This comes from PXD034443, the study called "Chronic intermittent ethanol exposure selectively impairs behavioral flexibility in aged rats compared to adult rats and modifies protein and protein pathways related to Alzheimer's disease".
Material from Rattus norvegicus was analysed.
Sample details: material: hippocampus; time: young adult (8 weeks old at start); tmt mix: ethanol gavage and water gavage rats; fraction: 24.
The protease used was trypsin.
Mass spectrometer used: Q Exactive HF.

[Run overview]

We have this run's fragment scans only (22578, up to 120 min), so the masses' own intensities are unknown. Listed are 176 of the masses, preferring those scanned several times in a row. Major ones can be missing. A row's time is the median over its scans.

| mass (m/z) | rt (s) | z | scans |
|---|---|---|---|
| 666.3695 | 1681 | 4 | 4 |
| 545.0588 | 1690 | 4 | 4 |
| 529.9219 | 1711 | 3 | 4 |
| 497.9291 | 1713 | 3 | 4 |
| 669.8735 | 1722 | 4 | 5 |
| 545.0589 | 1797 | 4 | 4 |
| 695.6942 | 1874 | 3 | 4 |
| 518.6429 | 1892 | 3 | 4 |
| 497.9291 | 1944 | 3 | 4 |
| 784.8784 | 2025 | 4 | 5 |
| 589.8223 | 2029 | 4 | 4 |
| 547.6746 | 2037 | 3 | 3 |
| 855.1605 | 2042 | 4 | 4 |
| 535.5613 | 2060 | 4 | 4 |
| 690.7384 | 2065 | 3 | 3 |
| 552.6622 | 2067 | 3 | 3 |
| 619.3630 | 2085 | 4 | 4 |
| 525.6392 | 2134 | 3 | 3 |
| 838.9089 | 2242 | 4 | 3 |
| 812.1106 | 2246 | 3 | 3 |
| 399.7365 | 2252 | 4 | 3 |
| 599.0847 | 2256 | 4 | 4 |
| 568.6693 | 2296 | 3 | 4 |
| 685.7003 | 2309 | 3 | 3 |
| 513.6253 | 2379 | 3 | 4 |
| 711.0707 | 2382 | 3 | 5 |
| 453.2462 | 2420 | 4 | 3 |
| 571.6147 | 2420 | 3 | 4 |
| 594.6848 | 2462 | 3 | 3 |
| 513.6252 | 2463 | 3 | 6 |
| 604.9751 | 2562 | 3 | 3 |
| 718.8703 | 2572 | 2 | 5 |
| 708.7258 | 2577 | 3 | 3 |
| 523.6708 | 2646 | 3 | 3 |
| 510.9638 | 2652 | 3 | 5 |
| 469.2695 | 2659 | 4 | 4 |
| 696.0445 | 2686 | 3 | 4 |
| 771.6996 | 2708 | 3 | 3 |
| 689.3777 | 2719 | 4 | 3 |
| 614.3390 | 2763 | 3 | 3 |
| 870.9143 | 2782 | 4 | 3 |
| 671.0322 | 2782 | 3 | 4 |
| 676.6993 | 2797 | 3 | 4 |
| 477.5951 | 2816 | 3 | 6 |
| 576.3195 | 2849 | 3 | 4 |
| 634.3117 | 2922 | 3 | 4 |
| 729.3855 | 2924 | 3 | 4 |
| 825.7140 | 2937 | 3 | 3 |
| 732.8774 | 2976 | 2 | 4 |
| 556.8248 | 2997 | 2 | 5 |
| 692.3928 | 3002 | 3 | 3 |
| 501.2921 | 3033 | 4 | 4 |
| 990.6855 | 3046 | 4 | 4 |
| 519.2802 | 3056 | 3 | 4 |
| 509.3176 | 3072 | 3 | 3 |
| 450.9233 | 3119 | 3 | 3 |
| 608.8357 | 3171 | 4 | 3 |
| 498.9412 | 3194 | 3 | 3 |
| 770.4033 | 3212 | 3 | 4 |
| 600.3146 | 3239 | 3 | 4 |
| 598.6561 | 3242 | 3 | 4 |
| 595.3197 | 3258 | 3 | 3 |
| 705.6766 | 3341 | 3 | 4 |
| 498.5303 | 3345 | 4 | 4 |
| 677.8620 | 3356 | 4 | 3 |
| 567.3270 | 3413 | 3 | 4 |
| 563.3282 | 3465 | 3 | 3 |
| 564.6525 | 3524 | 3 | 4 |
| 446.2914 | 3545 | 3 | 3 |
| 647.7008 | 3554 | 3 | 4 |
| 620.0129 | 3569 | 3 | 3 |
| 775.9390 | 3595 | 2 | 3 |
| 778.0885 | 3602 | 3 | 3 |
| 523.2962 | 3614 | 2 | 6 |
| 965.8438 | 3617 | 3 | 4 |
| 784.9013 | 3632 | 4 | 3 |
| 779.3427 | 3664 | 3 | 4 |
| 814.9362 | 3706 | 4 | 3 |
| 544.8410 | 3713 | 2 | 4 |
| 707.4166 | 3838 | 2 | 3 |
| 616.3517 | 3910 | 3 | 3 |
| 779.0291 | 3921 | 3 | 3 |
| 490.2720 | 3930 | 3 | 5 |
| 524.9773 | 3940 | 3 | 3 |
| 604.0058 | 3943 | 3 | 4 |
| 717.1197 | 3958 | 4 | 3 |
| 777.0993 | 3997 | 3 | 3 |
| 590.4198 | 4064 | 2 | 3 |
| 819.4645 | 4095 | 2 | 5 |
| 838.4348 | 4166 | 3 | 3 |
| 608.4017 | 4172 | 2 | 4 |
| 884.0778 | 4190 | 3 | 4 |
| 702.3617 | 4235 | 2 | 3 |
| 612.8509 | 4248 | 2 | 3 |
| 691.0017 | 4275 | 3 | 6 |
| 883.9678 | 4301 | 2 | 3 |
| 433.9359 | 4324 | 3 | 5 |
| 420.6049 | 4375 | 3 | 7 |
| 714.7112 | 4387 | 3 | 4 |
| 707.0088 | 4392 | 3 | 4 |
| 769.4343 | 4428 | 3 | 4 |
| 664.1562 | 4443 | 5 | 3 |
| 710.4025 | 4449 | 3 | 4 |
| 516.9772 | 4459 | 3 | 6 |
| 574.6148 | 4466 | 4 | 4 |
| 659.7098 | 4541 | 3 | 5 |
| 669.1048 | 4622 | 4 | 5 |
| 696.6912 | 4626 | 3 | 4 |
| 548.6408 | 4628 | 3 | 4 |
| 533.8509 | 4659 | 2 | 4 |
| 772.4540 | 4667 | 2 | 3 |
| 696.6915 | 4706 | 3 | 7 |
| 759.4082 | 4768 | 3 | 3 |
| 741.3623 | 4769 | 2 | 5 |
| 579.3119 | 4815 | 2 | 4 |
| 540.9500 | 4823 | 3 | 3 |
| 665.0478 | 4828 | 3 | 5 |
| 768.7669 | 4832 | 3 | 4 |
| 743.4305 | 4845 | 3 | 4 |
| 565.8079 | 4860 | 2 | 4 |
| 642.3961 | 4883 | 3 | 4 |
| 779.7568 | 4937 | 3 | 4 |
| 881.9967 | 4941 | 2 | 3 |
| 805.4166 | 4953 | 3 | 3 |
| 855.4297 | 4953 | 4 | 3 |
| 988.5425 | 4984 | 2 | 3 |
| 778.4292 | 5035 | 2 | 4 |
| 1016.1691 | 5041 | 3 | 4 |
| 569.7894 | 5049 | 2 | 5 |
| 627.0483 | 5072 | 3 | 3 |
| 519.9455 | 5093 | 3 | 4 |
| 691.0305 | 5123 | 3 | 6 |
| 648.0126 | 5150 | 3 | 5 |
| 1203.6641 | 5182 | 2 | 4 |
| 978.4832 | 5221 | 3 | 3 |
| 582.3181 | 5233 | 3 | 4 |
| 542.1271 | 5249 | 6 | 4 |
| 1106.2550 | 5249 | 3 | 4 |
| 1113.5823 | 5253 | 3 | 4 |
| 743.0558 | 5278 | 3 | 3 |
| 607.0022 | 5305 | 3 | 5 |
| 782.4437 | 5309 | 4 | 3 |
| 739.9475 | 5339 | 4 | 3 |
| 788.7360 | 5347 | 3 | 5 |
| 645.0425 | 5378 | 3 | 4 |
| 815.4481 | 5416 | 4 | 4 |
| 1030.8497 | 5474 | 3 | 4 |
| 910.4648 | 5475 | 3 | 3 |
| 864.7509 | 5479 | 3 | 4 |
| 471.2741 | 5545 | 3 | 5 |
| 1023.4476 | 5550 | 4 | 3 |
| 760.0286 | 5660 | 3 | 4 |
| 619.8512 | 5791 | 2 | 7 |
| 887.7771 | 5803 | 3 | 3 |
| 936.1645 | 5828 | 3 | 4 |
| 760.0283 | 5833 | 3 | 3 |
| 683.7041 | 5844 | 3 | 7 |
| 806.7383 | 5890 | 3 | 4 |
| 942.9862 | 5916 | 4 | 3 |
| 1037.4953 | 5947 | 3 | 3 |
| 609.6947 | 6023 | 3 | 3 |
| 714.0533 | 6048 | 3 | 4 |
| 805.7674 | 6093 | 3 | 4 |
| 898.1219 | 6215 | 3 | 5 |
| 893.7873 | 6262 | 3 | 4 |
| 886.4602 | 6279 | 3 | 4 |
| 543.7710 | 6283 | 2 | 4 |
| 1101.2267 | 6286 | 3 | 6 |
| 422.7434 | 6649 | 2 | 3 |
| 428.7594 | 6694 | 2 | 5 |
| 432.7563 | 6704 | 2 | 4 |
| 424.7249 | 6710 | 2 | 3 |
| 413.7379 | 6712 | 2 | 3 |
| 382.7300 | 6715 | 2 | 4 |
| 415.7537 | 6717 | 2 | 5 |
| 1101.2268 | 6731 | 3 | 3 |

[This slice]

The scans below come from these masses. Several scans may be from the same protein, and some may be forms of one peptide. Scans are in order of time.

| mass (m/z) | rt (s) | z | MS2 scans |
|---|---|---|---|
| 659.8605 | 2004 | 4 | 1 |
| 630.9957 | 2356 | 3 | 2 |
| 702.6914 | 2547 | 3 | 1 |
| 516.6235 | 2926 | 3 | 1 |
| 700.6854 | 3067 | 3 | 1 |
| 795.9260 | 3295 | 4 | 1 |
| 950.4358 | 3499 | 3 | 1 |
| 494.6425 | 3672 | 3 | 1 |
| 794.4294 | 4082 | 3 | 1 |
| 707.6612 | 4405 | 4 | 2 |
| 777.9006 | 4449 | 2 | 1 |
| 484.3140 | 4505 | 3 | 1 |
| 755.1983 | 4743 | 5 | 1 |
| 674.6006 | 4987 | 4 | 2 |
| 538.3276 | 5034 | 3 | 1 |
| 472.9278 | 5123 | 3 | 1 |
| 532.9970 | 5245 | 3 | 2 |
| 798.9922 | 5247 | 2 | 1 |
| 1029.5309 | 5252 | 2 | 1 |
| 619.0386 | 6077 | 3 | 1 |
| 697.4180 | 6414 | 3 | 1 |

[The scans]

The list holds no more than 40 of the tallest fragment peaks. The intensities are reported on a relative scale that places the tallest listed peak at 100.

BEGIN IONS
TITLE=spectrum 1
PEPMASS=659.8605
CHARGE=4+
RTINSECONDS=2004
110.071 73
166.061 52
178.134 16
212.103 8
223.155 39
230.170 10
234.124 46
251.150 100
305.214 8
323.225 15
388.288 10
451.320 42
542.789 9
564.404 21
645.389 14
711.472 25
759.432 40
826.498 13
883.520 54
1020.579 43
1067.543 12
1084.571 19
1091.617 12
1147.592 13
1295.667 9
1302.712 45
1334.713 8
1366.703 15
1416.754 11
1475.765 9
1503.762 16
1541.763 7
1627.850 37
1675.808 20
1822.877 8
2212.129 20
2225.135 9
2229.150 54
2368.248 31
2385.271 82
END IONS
Peak labels: 110.071 = imm H | 212.103 = int(NP) | 223.155 = a2 | 251.150 = b2 | 305.214 = intact tag | 451.320 = y1 | 564.404 = y2 | 645.389 = int(PDK[TMTpro]) | 711.472 = y3 | 759.432 = int(PDK[TMTpro]N) | 826.498 = y4 | 883.520 = y5 | 1020.579 = y6 | 1091.617 = y7 | 1302.712 = y9 | 1334.713 = b9 | 1416.754 = y10 | 1627.850 = y12 | 2368.248 = y16-18
Putative peptide: LHPDK[TMTpro]NPNNPNAHGDFLK[TMTpro]
ID confidence: 99%

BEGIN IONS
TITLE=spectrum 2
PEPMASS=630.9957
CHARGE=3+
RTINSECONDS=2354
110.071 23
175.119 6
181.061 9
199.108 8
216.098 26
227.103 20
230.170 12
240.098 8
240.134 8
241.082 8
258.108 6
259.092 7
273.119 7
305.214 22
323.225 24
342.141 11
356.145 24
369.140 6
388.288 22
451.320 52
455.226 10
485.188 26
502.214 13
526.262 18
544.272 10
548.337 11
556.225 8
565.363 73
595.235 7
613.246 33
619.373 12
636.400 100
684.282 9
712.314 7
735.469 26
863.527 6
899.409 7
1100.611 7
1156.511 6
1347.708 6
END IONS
Peak labels: 199.108 = int(PE-28) | 216.098 = b2 | 227.103 = int(PE) | 240.098 = int(EQ-18) | 241.082 = int(EE-18) | 258.108 = int(EQ) | 259.092 = int(EE) | 273.119 = b3 | 305.214 = intact tag | 342.141 = b4-18 | 356.145 = int(PEE) | 451.320 = y1 | 455.226 = b5-18 | 485.188 = int(PEEE) | 526.262 = b6-18 | 544.272 = b6 | 548.337 = y2-17 | 565.363 = y2 | 613.246 = int(PEEEQ) | 619.373 = y3-17 | 636.400 = y3 | 712.314 = int(PEEEQV) | 735.469 = y4 | 863.527 = y5 | 899.409 = b9 | 1156.511 = b11 | 1347.708 = y9
Putative peptide: SQGSIAPEEEQVANK[TMTpro]
ID confidence: 99%

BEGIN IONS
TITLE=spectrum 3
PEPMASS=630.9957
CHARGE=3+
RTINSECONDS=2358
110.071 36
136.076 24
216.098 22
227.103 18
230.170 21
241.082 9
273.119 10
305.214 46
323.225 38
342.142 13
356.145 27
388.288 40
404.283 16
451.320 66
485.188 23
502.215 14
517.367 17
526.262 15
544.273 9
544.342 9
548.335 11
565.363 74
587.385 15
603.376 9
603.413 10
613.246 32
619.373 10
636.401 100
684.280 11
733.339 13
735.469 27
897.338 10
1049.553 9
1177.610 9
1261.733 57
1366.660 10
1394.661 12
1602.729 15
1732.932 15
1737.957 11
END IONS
Same precursor as scan 2 and at about the same time. Recurring here: scan 2's b2, b3, b6, y1, y2, y3 and y4.
Peak labels: 216.098 = b2 | 273.119 = b3 | 305.214 = intact tag | 342.142 = b4-18 | 356.145 = int(PEE) | 451.320 = y1 | 485.188 = int(PEEE) | 526.262 = b6-18 | 544.273 = b6 | 548.335 = y2-17 | 565.363 = y2 | 613.246 = int(PEEEQ) | 619.373 = y3-17 | 636.401 = y3 | 735.469 = y4
Putative peptide: SQGSIAPEEEQVANK[TMTpro]
ID confidence: 99%

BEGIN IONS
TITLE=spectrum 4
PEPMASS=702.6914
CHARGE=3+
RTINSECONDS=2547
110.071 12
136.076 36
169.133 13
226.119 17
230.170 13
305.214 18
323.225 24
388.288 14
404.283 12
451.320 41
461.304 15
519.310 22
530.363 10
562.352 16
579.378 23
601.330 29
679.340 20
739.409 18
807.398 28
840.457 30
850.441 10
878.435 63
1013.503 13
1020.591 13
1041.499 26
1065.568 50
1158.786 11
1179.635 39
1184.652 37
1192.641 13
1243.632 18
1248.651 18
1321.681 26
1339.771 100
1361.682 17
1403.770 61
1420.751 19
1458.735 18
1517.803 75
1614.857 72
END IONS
Peak labels: 136.076 = imm Y | 305.214 = intact tag | 404.283 = b1 | 451.320 = y1 | 519.310 = b2 | 562.352 = y2-17 | 579.378 = y2 | 679.340 = b3 | 739.409 = y3 | 807.398 = b4 | 840.457 = y4 | 850.441 = a5 | 878.435 = b5 | 1013.503 = a6 | 1041.499 = b6 | 1065.568 = y6
Putative peptide: [TMTpro]-VDC[Carbamidomethyl]QAYPQTC[Carbamidomethyl]QK[TMTpro]
ID confidence: 99%

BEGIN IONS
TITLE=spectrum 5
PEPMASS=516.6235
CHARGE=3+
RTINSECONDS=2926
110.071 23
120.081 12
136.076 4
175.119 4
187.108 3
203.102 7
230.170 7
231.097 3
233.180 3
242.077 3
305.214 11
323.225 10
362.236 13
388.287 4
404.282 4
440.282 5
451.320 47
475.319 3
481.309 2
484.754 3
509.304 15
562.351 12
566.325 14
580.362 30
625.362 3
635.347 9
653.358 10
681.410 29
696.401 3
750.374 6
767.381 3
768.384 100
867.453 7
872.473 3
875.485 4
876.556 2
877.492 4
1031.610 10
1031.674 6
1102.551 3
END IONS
Peak labels: 120.081 = imm F | 203.102 = int(TE-28) | 231.097 = int(TE) | 305.214 = intact tag | 362.236 = b1 | 451.320 = y1 | 481.309 = a2 | 509.304 = b2 | 562.351 = y2-18 | 566.325 = b3 | 580.362 = y2 | 625.362 = a4 | 635.347 = b4-18 | 653.358 = b4 | 681.410 = y3 | 750.374 = b5-18 | 768.384 = b5 | 867.453 = b6 | 877.492 = y5-18
Putative peptide: [TMTpro]-GFGSDVTEK[TMTpro]
ID confidence: 99%

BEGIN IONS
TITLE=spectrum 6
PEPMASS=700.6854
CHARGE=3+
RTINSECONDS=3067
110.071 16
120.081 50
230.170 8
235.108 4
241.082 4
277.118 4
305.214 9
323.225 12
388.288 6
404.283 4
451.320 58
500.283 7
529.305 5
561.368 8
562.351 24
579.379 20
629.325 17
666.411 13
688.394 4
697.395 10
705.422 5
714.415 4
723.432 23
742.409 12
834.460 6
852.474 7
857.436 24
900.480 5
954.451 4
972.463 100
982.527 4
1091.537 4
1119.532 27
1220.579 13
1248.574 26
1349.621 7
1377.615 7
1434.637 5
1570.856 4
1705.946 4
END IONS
Peak labels: 120.081 = imm F | 277.118 = int(FE) | 305.214 = intact tag | 451.320 = y1 | 500.283 = b4 | 561.368 = y2-18 | 562.351 = y2-17 | 579.379 = y2 | 629.325 = b5 | 666.411 = y3 | 705.422 = y4-18 | 714.415 = a6 | 723.432 = y4 | 742.409 = b6 | 834.460 = y5-18 | 852.474 = y5 | 857.436 = b7 | 954.451 = b8-18 | 972.463 = b8 | 1091.537 = a9 | 1119.532 = b9 | 1220.579 = a10 | 1248.574 = b10 | 1349.621 = a11 | 1377.615 = b11 | 1434.637 = b12
Putative peptide: TRLEELDDFEEGSQK[TMTpro]
ID confidence: 99%

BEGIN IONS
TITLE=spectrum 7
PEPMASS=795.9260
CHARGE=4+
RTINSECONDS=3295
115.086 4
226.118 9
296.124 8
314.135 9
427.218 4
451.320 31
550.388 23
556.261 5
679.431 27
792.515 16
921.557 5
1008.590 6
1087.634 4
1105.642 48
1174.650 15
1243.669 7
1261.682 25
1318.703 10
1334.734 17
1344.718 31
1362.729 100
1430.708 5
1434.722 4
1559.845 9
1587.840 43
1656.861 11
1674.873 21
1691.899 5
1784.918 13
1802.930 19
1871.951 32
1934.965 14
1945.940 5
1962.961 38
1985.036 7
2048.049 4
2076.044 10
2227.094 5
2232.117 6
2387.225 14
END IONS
Peak labels: 226.118 = int(PQ) | 296.124 = int(PSE-18) | 314.135 = int(PSE) | 427.218 = int(LPSE) | 451.320 = y1 | 550.388 = y2 | 556.261 = int(PSEIE) | 679.431 = y3 | 792.515 = y4 | 921.557 = y5 | 1008.590 = y6 | 1087.634 = y7-18 | 1105.642 = y7 | 1174.650 = b9 | 1243.669 = b10-18 | 1261.682 = b10 | 1334.734 = a11 | 1344.718 = b11-18 | 1362.729 = b11 | 1559.845 = a13 | 1587.840 = b13 | 1656.861 = b14-18 | 1674.873 = b14 | 1784.918 = b15-18 | 1802.930 = b15 | 1934.965 = a16 | 1945.940 = b16-17 | 1962.961 = b16 | 2048.049 = a17 | 2076.044 = b17
Putative peptide: [TMTpro]-VRPSTGNSASTPQSQC[Carbamidomethyl]LPSEIEVK[TMTpro]
ID confidence: 99%

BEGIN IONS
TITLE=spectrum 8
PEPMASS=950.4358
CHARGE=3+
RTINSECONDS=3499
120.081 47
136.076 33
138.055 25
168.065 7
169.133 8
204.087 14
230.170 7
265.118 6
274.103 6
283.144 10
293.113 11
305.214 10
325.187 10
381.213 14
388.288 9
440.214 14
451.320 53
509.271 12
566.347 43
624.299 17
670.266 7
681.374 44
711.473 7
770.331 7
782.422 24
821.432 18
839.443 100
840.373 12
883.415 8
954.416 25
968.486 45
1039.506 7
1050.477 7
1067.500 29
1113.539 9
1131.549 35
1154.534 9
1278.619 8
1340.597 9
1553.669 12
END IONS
Peak labels: none made
Putative peptide: unassigned

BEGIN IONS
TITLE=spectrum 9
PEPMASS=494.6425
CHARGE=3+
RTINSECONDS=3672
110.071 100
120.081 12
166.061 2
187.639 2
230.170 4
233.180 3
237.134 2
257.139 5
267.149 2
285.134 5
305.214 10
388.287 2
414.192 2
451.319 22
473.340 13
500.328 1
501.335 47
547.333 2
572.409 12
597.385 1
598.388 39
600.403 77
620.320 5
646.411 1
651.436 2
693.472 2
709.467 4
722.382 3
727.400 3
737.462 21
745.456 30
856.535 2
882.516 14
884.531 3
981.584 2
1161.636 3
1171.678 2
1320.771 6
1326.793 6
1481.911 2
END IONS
Peak labels: 110.071 = imm H | 120.081 = imm F | 237.134 = int(VH) | 257.139 = int(HF-28) | 285.134 = int(HF) | 305.214 = intact tag | 451.319 = y1 | 473.340 = a2 | 501.335 = b2 | 572.409 = a3 | 598.388 = y2 | 600.403 = b3 | 709.467 = a4 | 737.462 = b4 | 745.456 = y3 | 856.535 = a5 | 882.516 = y4 | 884.531 = b5 | 981.584 = y5 | 1481.911 = precursor
Putative peptide: [TMTpro]-PVVHFFK[TMTpro]
ID confidence: 99%

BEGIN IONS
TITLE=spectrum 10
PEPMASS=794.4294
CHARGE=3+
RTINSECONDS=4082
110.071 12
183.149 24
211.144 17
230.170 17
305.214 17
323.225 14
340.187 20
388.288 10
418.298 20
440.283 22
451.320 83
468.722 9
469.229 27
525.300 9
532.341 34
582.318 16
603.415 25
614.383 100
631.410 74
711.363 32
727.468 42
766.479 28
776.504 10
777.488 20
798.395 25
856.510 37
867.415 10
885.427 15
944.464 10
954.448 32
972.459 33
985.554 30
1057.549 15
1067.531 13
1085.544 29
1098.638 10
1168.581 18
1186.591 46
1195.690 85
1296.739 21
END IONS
Peak labels: 183.149 = int(PL-28) | 211.144 = int(PL) | 305.214 = intact tag | 340.187 = int(PLE) | 440.283 = a1 | 451.320 = y1 | 469.229 = int(PLEE) | 525.300 = b2 | 582.318 = b3 | 614.383 = y2 | 711.363 = b4 | 727.468 = y3 | 798.395 = b5 | 856.510 = y4 | 867.415 = b6-18 | 885.427 = b6 | 944.464 = a7 | 954.448 = b7-18 | 972.459 = b7 | 985.554 = y5 | 1057.549 = a8 | 1067.531 = b8-18 | 1085.544 = b8 | 1098.638 = y6 | 1168.581 = b9-18 | 1186.591 = b9 | 1195.690 = y7 | 1296.739 = y8
Putative peptide: [TMTpro]-YGGESSSITPLEELYK[TMTpro]
ID confidence: 99%

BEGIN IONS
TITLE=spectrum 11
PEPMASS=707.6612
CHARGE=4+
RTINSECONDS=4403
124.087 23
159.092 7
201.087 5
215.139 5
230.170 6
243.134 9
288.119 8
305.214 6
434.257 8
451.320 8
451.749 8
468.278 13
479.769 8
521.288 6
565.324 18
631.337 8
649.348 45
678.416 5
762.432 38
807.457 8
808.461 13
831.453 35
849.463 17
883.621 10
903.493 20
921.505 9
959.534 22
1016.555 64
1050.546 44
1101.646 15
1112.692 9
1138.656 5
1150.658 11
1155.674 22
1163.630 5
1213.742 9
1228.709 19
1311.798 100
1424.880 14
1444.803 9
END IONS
Peak labels: 288.119 = int(SAE) | 305.214 = intact tag | 434.257 = b1 | 451.320 = y1 | 521.288 = b2 | 631.337 = b3-18 | 649.348 = b3 | 762.432 = b4 | 831.453 = b5-18 | 849.463 = b5 | 883.621 = y2 | 1112.692 = y4 | 1213.742 = y5
Putative peptide: [TMTpro]-ESQISAEIELLPTNDK[TMTpro]K[TMTpro]
ID confidence: 99%

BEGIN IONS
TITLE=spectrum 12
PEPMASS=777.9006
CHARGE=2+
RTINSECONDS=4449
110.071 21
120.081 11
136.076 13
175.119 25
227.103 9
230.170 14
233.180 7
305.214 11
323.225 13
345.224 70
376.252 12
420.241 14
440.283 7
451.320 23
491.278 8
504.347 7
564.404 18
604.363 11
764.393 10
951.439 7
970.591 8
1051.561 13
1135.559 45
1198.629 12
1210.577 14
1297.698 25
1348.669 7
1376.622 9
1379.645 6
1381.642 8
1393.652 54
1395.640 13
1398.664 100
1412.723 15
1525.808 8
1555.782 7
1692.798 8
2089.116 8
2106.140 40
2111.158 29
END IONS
Peak labels: 175.119 = y1 | 305.214 = intact tag | 345.224 = y3 | 420.241 = b1 | 491.278 = b2 | 604.363 = b3 | 764.393 = b4 | 951.439 = y8 | 1135.559 = y10 | 1210.577 = b8
Putative peptide: [TMTpro]-DAIC[Carbamidomethyl]MSLDGLR
ID confidence: 99%

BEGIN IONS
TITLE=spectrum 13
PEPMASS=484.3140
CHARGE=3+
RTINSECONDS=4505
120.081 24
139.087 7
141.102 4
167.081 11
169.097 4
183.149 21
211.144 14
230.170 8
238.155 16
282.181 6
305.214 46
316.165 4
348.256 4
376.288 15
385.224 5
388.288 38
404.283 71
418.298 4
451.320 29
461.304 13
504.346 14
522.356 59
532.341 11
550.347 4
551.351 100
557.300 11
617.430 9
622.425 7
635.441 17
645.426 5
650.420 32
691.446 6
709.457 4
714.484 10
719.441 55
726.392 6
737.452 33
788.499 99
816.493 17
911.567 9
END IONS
Peak labels: none made
Putative peptide: unknown

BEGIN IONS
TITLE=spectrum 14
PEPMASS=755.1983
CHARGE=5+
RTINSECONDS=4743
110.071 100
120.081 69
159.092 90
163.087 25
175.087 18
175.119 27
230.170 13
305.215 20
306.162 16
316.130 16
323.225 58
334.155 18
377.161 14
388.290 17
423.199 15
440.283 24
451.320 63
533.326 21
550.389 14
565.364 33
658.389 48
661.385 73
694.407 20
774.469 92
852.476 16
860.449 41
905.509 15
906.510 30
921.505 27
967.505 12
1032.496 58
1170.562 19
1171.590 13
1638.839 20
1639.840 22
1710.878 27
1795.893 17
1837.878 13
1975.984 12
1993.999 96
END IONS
Peak labels: 110.071 = imm H | 120.081 = imm F | 305.215 = intact tag | 451.320 = y1 | 550.389 = y2 | 1639.840 = b8 | 1710.878 = b9
Putative peptide: [TMTpro]-HFEQMK[TMTpro]DDAIVC[Carbamidomethyl]NIGHFDVEIDVK[TMTpro]
ID confidence: 60%
Another precursor seems to contribute: [TMTpro]-IDQLMIEM[Oxidation]DGTENK[TMTpro]/3 at m/z 754.39, with 533.326 = b2 | 565.364 = y2 | 661.385 = b3 | 694.407 = y3 | 774.469 = b4 | 852.476 = y5 | 905.509 = b5 | 967.505 = y6

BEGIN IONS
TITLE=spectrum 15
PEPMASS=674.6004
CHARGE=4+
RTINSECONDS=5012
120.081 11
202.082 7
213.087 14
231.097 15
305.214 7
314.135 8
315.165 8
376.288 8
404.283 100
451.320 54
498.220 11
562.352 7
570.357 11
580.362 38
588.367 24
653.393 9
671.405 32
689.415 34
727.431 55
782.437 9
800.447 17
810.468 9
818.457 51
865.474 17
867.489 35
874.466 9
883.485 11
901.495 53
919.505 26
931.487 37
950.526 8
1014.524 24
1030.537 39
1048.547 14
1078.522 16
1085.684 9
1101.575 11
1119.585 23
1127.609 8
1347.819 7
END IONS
Peak labels: 120.081 = imm F | 202.082 = int(SN) | 213.087 = int(TE-18) | 231.097 = int(TE) | 305.214 = intact tag | 315.165 = int(SNL) | 376.288 = a1 | 404.283 = b1 | 451.320 = y1 | 562.352 = y2-18 | 570.357 = b3-18 | 580.362 = y2 | 588.367 = b3 | 671.405 = b4-18 | 689.415 = b4 | 727.431 = y3 | 800.447 = b5-18 | 810.468 = y4-64 | 818.457 = b5 | 867.489 = y5-64 | 874.466 = y4 | 901.495 = b6-18 | 919.505 = b6 | 931.487 = y5 | 1014.524 = y6-64 | 1030.537 = b7-18 | 1048.547 = b7 | 1078.522 = y6 | 1101.575 = b8-18 | 1119.585 = b8 | 1127.609 = y7-64
Putative peptide: [TMTpro]-VPSTETEALASNLM[Oxidation]GM[Oxidation]FEK[TMTpro]
ID confidence: 99%

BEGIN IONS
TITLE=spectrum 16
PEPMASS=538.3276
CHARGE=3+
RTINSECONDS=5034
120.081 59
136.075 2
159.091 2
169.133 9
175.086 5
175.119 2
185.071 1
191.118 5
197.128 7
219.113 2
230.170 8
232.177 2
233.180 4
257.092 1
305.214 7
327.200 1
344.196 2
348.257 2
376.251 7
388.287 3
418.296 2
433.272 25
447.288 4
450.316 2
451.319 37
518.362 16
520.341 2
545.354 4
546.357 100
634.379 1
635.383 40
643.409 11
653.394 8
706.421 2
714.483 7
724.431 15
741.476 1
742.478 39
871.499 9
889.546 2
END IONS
Peak labels: 120.081 = imm F | 159.091 = imm W | 169.133 = int(PV-28) | 191.118 = int(FA-28) | 197.128 = int(PV) | 219.113 = int(FA) | 305.214 = intact tag | 327.200 = y2^2 | 344.196 = int(PVF) | 348.257 = a1 | 376.251 = b1 | 433.272 = b2 | 451.319 = y1 | 518.362 = a3 | 546.357 = b3 | 635.383 = y2-18 | 643.409 = b4 | 653.394 = y2 | 706.421 = y3-18 | 714.483 = a5 | 724.431 = y3 | 742.478 = b5 | 871.499 = y4 | 889.546 = b6
Putative peptide: [TMTpro]-AGIPVFAW[Oxidation]K[TMTpro]
ID confidence: 90%

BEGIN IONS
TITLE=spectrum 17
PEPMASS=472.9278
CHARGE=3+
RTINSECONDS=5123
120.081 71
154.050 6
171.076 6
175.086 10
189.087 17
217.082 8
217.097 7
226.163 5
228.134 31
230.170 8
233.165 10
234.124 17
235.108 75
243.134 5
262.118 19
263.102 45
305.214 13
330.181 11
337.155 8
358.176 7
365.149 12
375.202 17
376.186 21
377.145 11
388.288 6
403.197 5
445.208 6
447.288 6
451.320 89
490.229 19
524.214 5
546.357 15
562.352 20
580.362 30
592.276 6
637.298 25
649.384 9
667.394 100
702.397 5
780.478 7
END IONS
Peak labels: 120.081 = imm F | 189.087 = int(SE-28) | 217.082 = int(SE) | 226.163 = y1^2 | 228.134 = int(IN) | 234.124 = int(NF-28) | 235.108 = a2 | 262.118 = int(NF) | 263.102 = b2 | 305.214 = intact tag | 358.176 = b3-18 | 375.202 = int(FIN) | 376.186 = b3 | 451.320 = y1 | 490.229 = b4 | 562.352 = y2-18 | 580.362 = y2 | 637.298 = b5 | 649.384 = y3-18 | 667.394 = y3 | 780.478 = y4
Putative peptide: DFINFISEK[TMTpro]
ID confidence: 99%

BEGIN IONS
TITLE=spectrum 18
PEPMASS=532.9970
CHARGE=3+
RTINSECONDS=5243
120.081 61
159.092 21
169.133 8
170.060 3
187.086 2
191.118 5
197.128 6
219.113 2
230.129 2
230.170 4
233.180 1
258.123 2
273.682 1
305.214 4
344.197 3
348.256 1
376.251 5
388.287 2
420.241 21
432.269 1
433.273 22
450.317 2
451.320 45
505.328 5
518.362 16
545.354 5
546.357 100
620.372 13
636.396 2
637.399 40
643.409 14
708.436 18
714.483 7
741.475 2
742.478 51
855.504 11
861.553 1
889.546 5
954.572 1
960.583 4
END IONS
Relative to scan 16, the neutral mass is about 15.99 Da lighter. Recurring here: that scan's b1, b2, b3, b4, b5, b6 and y1. Shifted by that mass: that scan's y2 to 637.399, y3 to 708.436, y4 to 855.504.
Peak labels: 120.081 = imm F | 159.092 = imm W | 169.133 = int(PV-28) | 191.118 = int(FA-28) | 197.128 = int(PV) | 219.113 = int(FA) | 230.129 = int(AW-28) | 258.123 = int(AW) | 305.214 = intact tag | 344.197 = int(PVF) | 348.256 = a1 | 376.251 = b1 | 433.273 = b2 | 451.320 = y1 | 518.362 = a3 | 546.357 = b3 | 620.372 = y2-17 | 637.399 = y2 | 643.409 = b4 | 708.436 = y3 | 714.483 = a5 | 742.478 = b5 | 855.504 = y4 | 861.553 = a6 | 889.546 = b6 | 954.572 = y5 | 960.583 = b7
Putative peptide: [TMTpro]-AGIPVFAWK[TMTpro]
ID confidence: 99%

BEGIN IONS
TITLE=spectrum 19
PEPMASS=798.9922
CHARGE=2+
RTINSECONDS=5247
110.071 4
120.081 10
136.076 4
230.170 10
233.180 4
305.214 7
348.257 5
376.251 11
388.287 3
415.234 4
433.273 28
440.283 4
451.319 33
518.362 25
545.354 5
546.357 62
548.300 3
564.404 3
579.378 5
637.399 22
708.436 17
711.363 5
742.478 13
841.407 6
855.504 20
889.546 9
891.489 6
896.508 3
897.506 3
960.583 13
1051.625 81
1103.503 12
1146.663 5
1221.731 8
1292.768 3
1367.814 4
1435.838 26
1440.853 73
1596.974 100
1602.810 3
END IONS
Same neutral mass as scan 18, in a different charge state and at about the same time. The peaks in common include scan 18's b3, b5, b6, b7, y1, y2, y3 and y4.
Peak labels: 120.081 = imm F | 305.214 = intact tag | 348.257 = a1 | 376.251 = b1 | 415.234 = int(PVFA) | 433.273 = b2 | 451.319 = y1 | 518.362 = a3 | 546.357 = b3 | 637.399 = y2 | 708.436 = y3 | 742.478 = b5 | 855.504 = y4 | 889.546 = b6 | 960.583 = b7 | 1051.625 = y6 | 1146.663 = b8 | 1221.731 = y8 | 1596.974 = precursor
Putative peptide: [TMTpro]-AGIPVFAWK[TMTpro]
ID confidence: 99%

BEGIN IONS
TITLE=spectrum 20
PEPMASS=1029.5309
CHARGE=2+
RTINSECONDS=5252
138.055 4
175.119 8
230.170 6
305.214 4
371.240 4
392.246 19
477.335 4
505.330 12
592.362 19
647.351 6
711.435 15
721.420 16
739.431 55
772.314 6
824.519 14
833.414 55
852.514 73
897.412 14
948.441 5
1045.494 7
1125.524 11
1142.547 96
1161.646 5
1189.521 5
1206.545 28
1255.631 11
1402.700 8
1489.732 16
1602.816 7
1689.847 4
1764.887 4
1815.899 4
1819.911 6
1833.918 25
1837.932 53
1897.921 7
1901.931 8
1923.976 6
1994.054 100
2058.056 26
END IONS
Peak labels: 175.119 = y1 | 305.214 = intact tag | 371.240 = y3-64 | 392.246 = b1 | 477.335 = a2 | 505.330 = b2 | 592.362 = b3 | 647.351 = y5-64 | 711.435 = a4 | 721.420 = b4-18 | 739.431 = b4 | 824.519 = a5 | 833.414 = y7-64 | 852.514 = b5 | 897.412 = y7 | 948.441 = y8-64 | 1045.494 = y9-64 | 1142.547 = y10-64 | 1161.646 = b8 | 1189.521 = y10-17 | 1206.545 = y10 | 1255.631 = y11-64 | 1402.700 = y12-64 | 1489.732 = y13-64 | 1602.816 = y14-64 | 2058.056 = precursor
Putative peptide: [TMTpro]-SISFIPPDGEFELM[Oxidation]R
ID confidence: 99%

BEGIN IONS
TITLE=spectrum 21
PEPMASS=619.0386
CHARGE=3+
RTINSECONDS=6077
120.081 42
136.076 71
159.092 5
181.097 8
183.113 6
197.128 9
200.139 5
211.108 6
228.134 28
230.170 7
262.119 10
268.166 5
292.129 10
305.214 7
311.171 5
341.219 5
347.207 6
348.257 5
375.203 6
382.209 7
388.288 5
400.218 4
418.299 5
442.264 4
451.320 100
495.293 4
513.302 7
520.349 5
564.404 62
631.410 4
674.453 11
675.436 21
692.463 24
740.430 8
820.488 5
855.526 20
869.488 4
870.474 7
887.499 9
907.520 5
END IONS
Peak labels: 120.081 = imm F | 136.076 = imm Y | 200.139 = a2 | 211.108 = b2-17 | 228.134 = b2 | 262.119 = int(GGF) | 292.129 = int(YQ) | 305.214 = intact tag | 341.219 = b3 | 375.203 = int(LGGF) | 400.218 = int(NLTA) | 442.264 = b4 | 451.320 = y1 | 495.293 = b5-18 | 513.302 = b5 | 564.404 = y2 | 674.453 = y3-18 | 675.436 = y3-17 | 692.463 = y3 | 740.430 = b8 | 855.526 = y4 | 869.488 = b9-18 | 870.474 = b9-17 | 887.499 = b9
Putative peptide: LNLTALGGFLYQLK[TMTpro]
ID confidence: 99%

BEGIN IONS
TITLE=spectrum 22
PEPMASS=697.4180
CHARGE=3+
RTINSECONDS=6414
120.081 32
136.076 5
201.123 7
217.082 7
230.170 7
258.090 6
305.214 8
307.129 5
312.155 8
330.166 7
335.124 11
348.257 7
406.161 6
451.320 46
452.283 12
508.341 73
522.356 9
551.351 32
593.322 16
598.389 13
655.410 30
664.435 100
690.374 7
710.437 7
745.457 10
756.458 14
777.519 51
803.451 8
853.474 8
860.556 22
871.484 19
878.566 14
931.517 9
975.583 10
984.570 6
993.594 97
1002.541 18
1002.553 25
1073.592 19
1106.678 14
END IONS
Peak labels: 120.081 = imm F | 217.082 = int(TD) | 305.214 = intact tag | 312.155 = int(ITD-18) | 330.166 = int(ITD) | 451.320 = y1 | 452.283 = b1 | 508.341 = y2 | 551.351 = b2 | 655.410 = y3 | 664.435 = b3 | 756.458 = y4 | 777.519 = b4 | 853.474 = y5-18 | 860.556 = b5-18 | 871.484 = y5 | 878.566 = b5 | 975.583 = b6-18 | 984.570 = y6 | 993.594 = b6 | 1106.678 = b7
Putative peptide: [TMTpro]-FVLITDILDTFGK[TMTpro]
ID confidence: 99%

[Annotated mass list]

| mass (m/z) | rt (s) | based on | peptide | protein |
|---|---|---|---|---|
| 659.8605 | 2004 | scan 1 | LHPDK[TMTpro]NPNNPNAHGDFLK[TMTpro] | Dnajc10 |
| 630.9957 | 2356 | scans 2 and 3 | SQGSIAPEEEQVANK[TMTpro] | Smarce1 |
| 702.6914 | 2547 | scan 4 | [TMTpro]-VDC[Carbamidomethyl]QAYPQTC[Carbamidomethyl]QK[TMTpro] | Dnajc10 |
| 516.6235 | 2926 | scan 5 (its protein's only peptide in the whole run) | [TMTpro]-GFGSDVTEK[TMTpro] | Etnk1 (rests on one peptide) |
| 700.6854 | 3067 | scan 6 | TRLEELDDFEEGSQK[TMTpro] | Vps35l |
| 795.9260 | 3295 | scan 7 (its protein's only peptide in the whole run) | [TMTpro]-VRPSTGNSASTPQSQC[Carbamidomethyl]LPSEIEVK[TMTpro] | Anapc7 (rests on one peptide) |
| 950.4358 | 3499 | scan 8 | not assigned | - |
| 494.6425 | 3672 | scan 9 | [TMTpro]-PVVHFFK[TMTpro] | Mbp |
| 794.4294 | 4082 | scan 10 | [TMTpro]-YGGESSSITPLEELYK[TMTpro] | Gdi1 |
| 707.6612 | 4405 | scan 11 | [TMTpro]-ESQISAEIELLPTNDK[TMTpro]K[TMTpro] | Ap2m1 |
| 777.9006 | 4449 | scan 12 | [TMTpro]-DAIC[Carbamidomethyl]MSLDGLR | Arfgef3 |
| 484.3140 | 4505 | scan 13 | not assigned | - |
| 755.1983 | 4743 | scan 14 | [TMTpro]-HFEQMK[TMTpro]DDAIVC[Carbamidomethyl]NIGHFDVEIDVK[TMTpro] (uncertain) | Ahcy, if the peptide is right |
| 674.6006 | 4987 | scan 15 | [TMTpro]-VPSTETEALASNLM[Oxidation]GM[Oxidation]FEK[TMTpro] | Gdi1 |
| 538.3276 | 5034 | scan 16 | [TMTpro]-AGIPVFAW[Oxidation]K[TMTpro] | Ahcy |
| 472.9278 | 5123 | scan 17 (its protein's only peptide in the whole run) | DFINFISEK[TMTpro] | Tmx1 (rests on one peptide) |
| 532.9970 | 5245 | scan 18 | [TMTpro]-AGIPVFAWK[TMTpro] | Ahcy |
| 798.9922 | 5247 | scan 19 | [TMTpro]-AGIPVFAWK[TMTpro] | Ahcy |
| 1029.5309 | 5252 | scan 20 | [TMTpro]-SISFIPPDGEFELM[Oxidation]R | Ap2m1 |
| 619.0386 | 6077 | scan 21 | LNLTALGGFLYQLK[TMTpro] | Arfgef3 |
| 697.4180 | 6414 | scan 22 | [TMTpro]-FVLITDILDTFGK[TMTpro] | Vps35l |

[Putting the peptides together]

- Scans 1 and 4: 2 peptides of DnaJ homolog subfamily C member 10 (Dnajc10, Q498R3). These scans cover residues 62-79 and 726-737 of its 793 residues.
- Scans 6 and 22: 2 peptides of VPS35 endosomal protein-sorting factor-like (Vps35l, Q5XI83). These scans cover residues 160-174 and 231-243 of its 936 residues.
- Scans 10 and 15: 2 peptides of Rab GDP dissociation inhibitor alpha (Gdi1, P50398). These scans cover residues 39-54 and 119-137 of its 447 residues.
- Scans 11 and 20: 2 peptides of AP-2 complex subunit mu (Ap2m1, P84092). These scans cover residues 262-276 and 363-379 of its 435 residues.
- Scans 12 and 21: 2 peptides of ARFGEF family member 3 (Arfgef3, A0A8I5ZMK5). These scans cover residues 905-915 and 1128-1141 of its 2171 residues.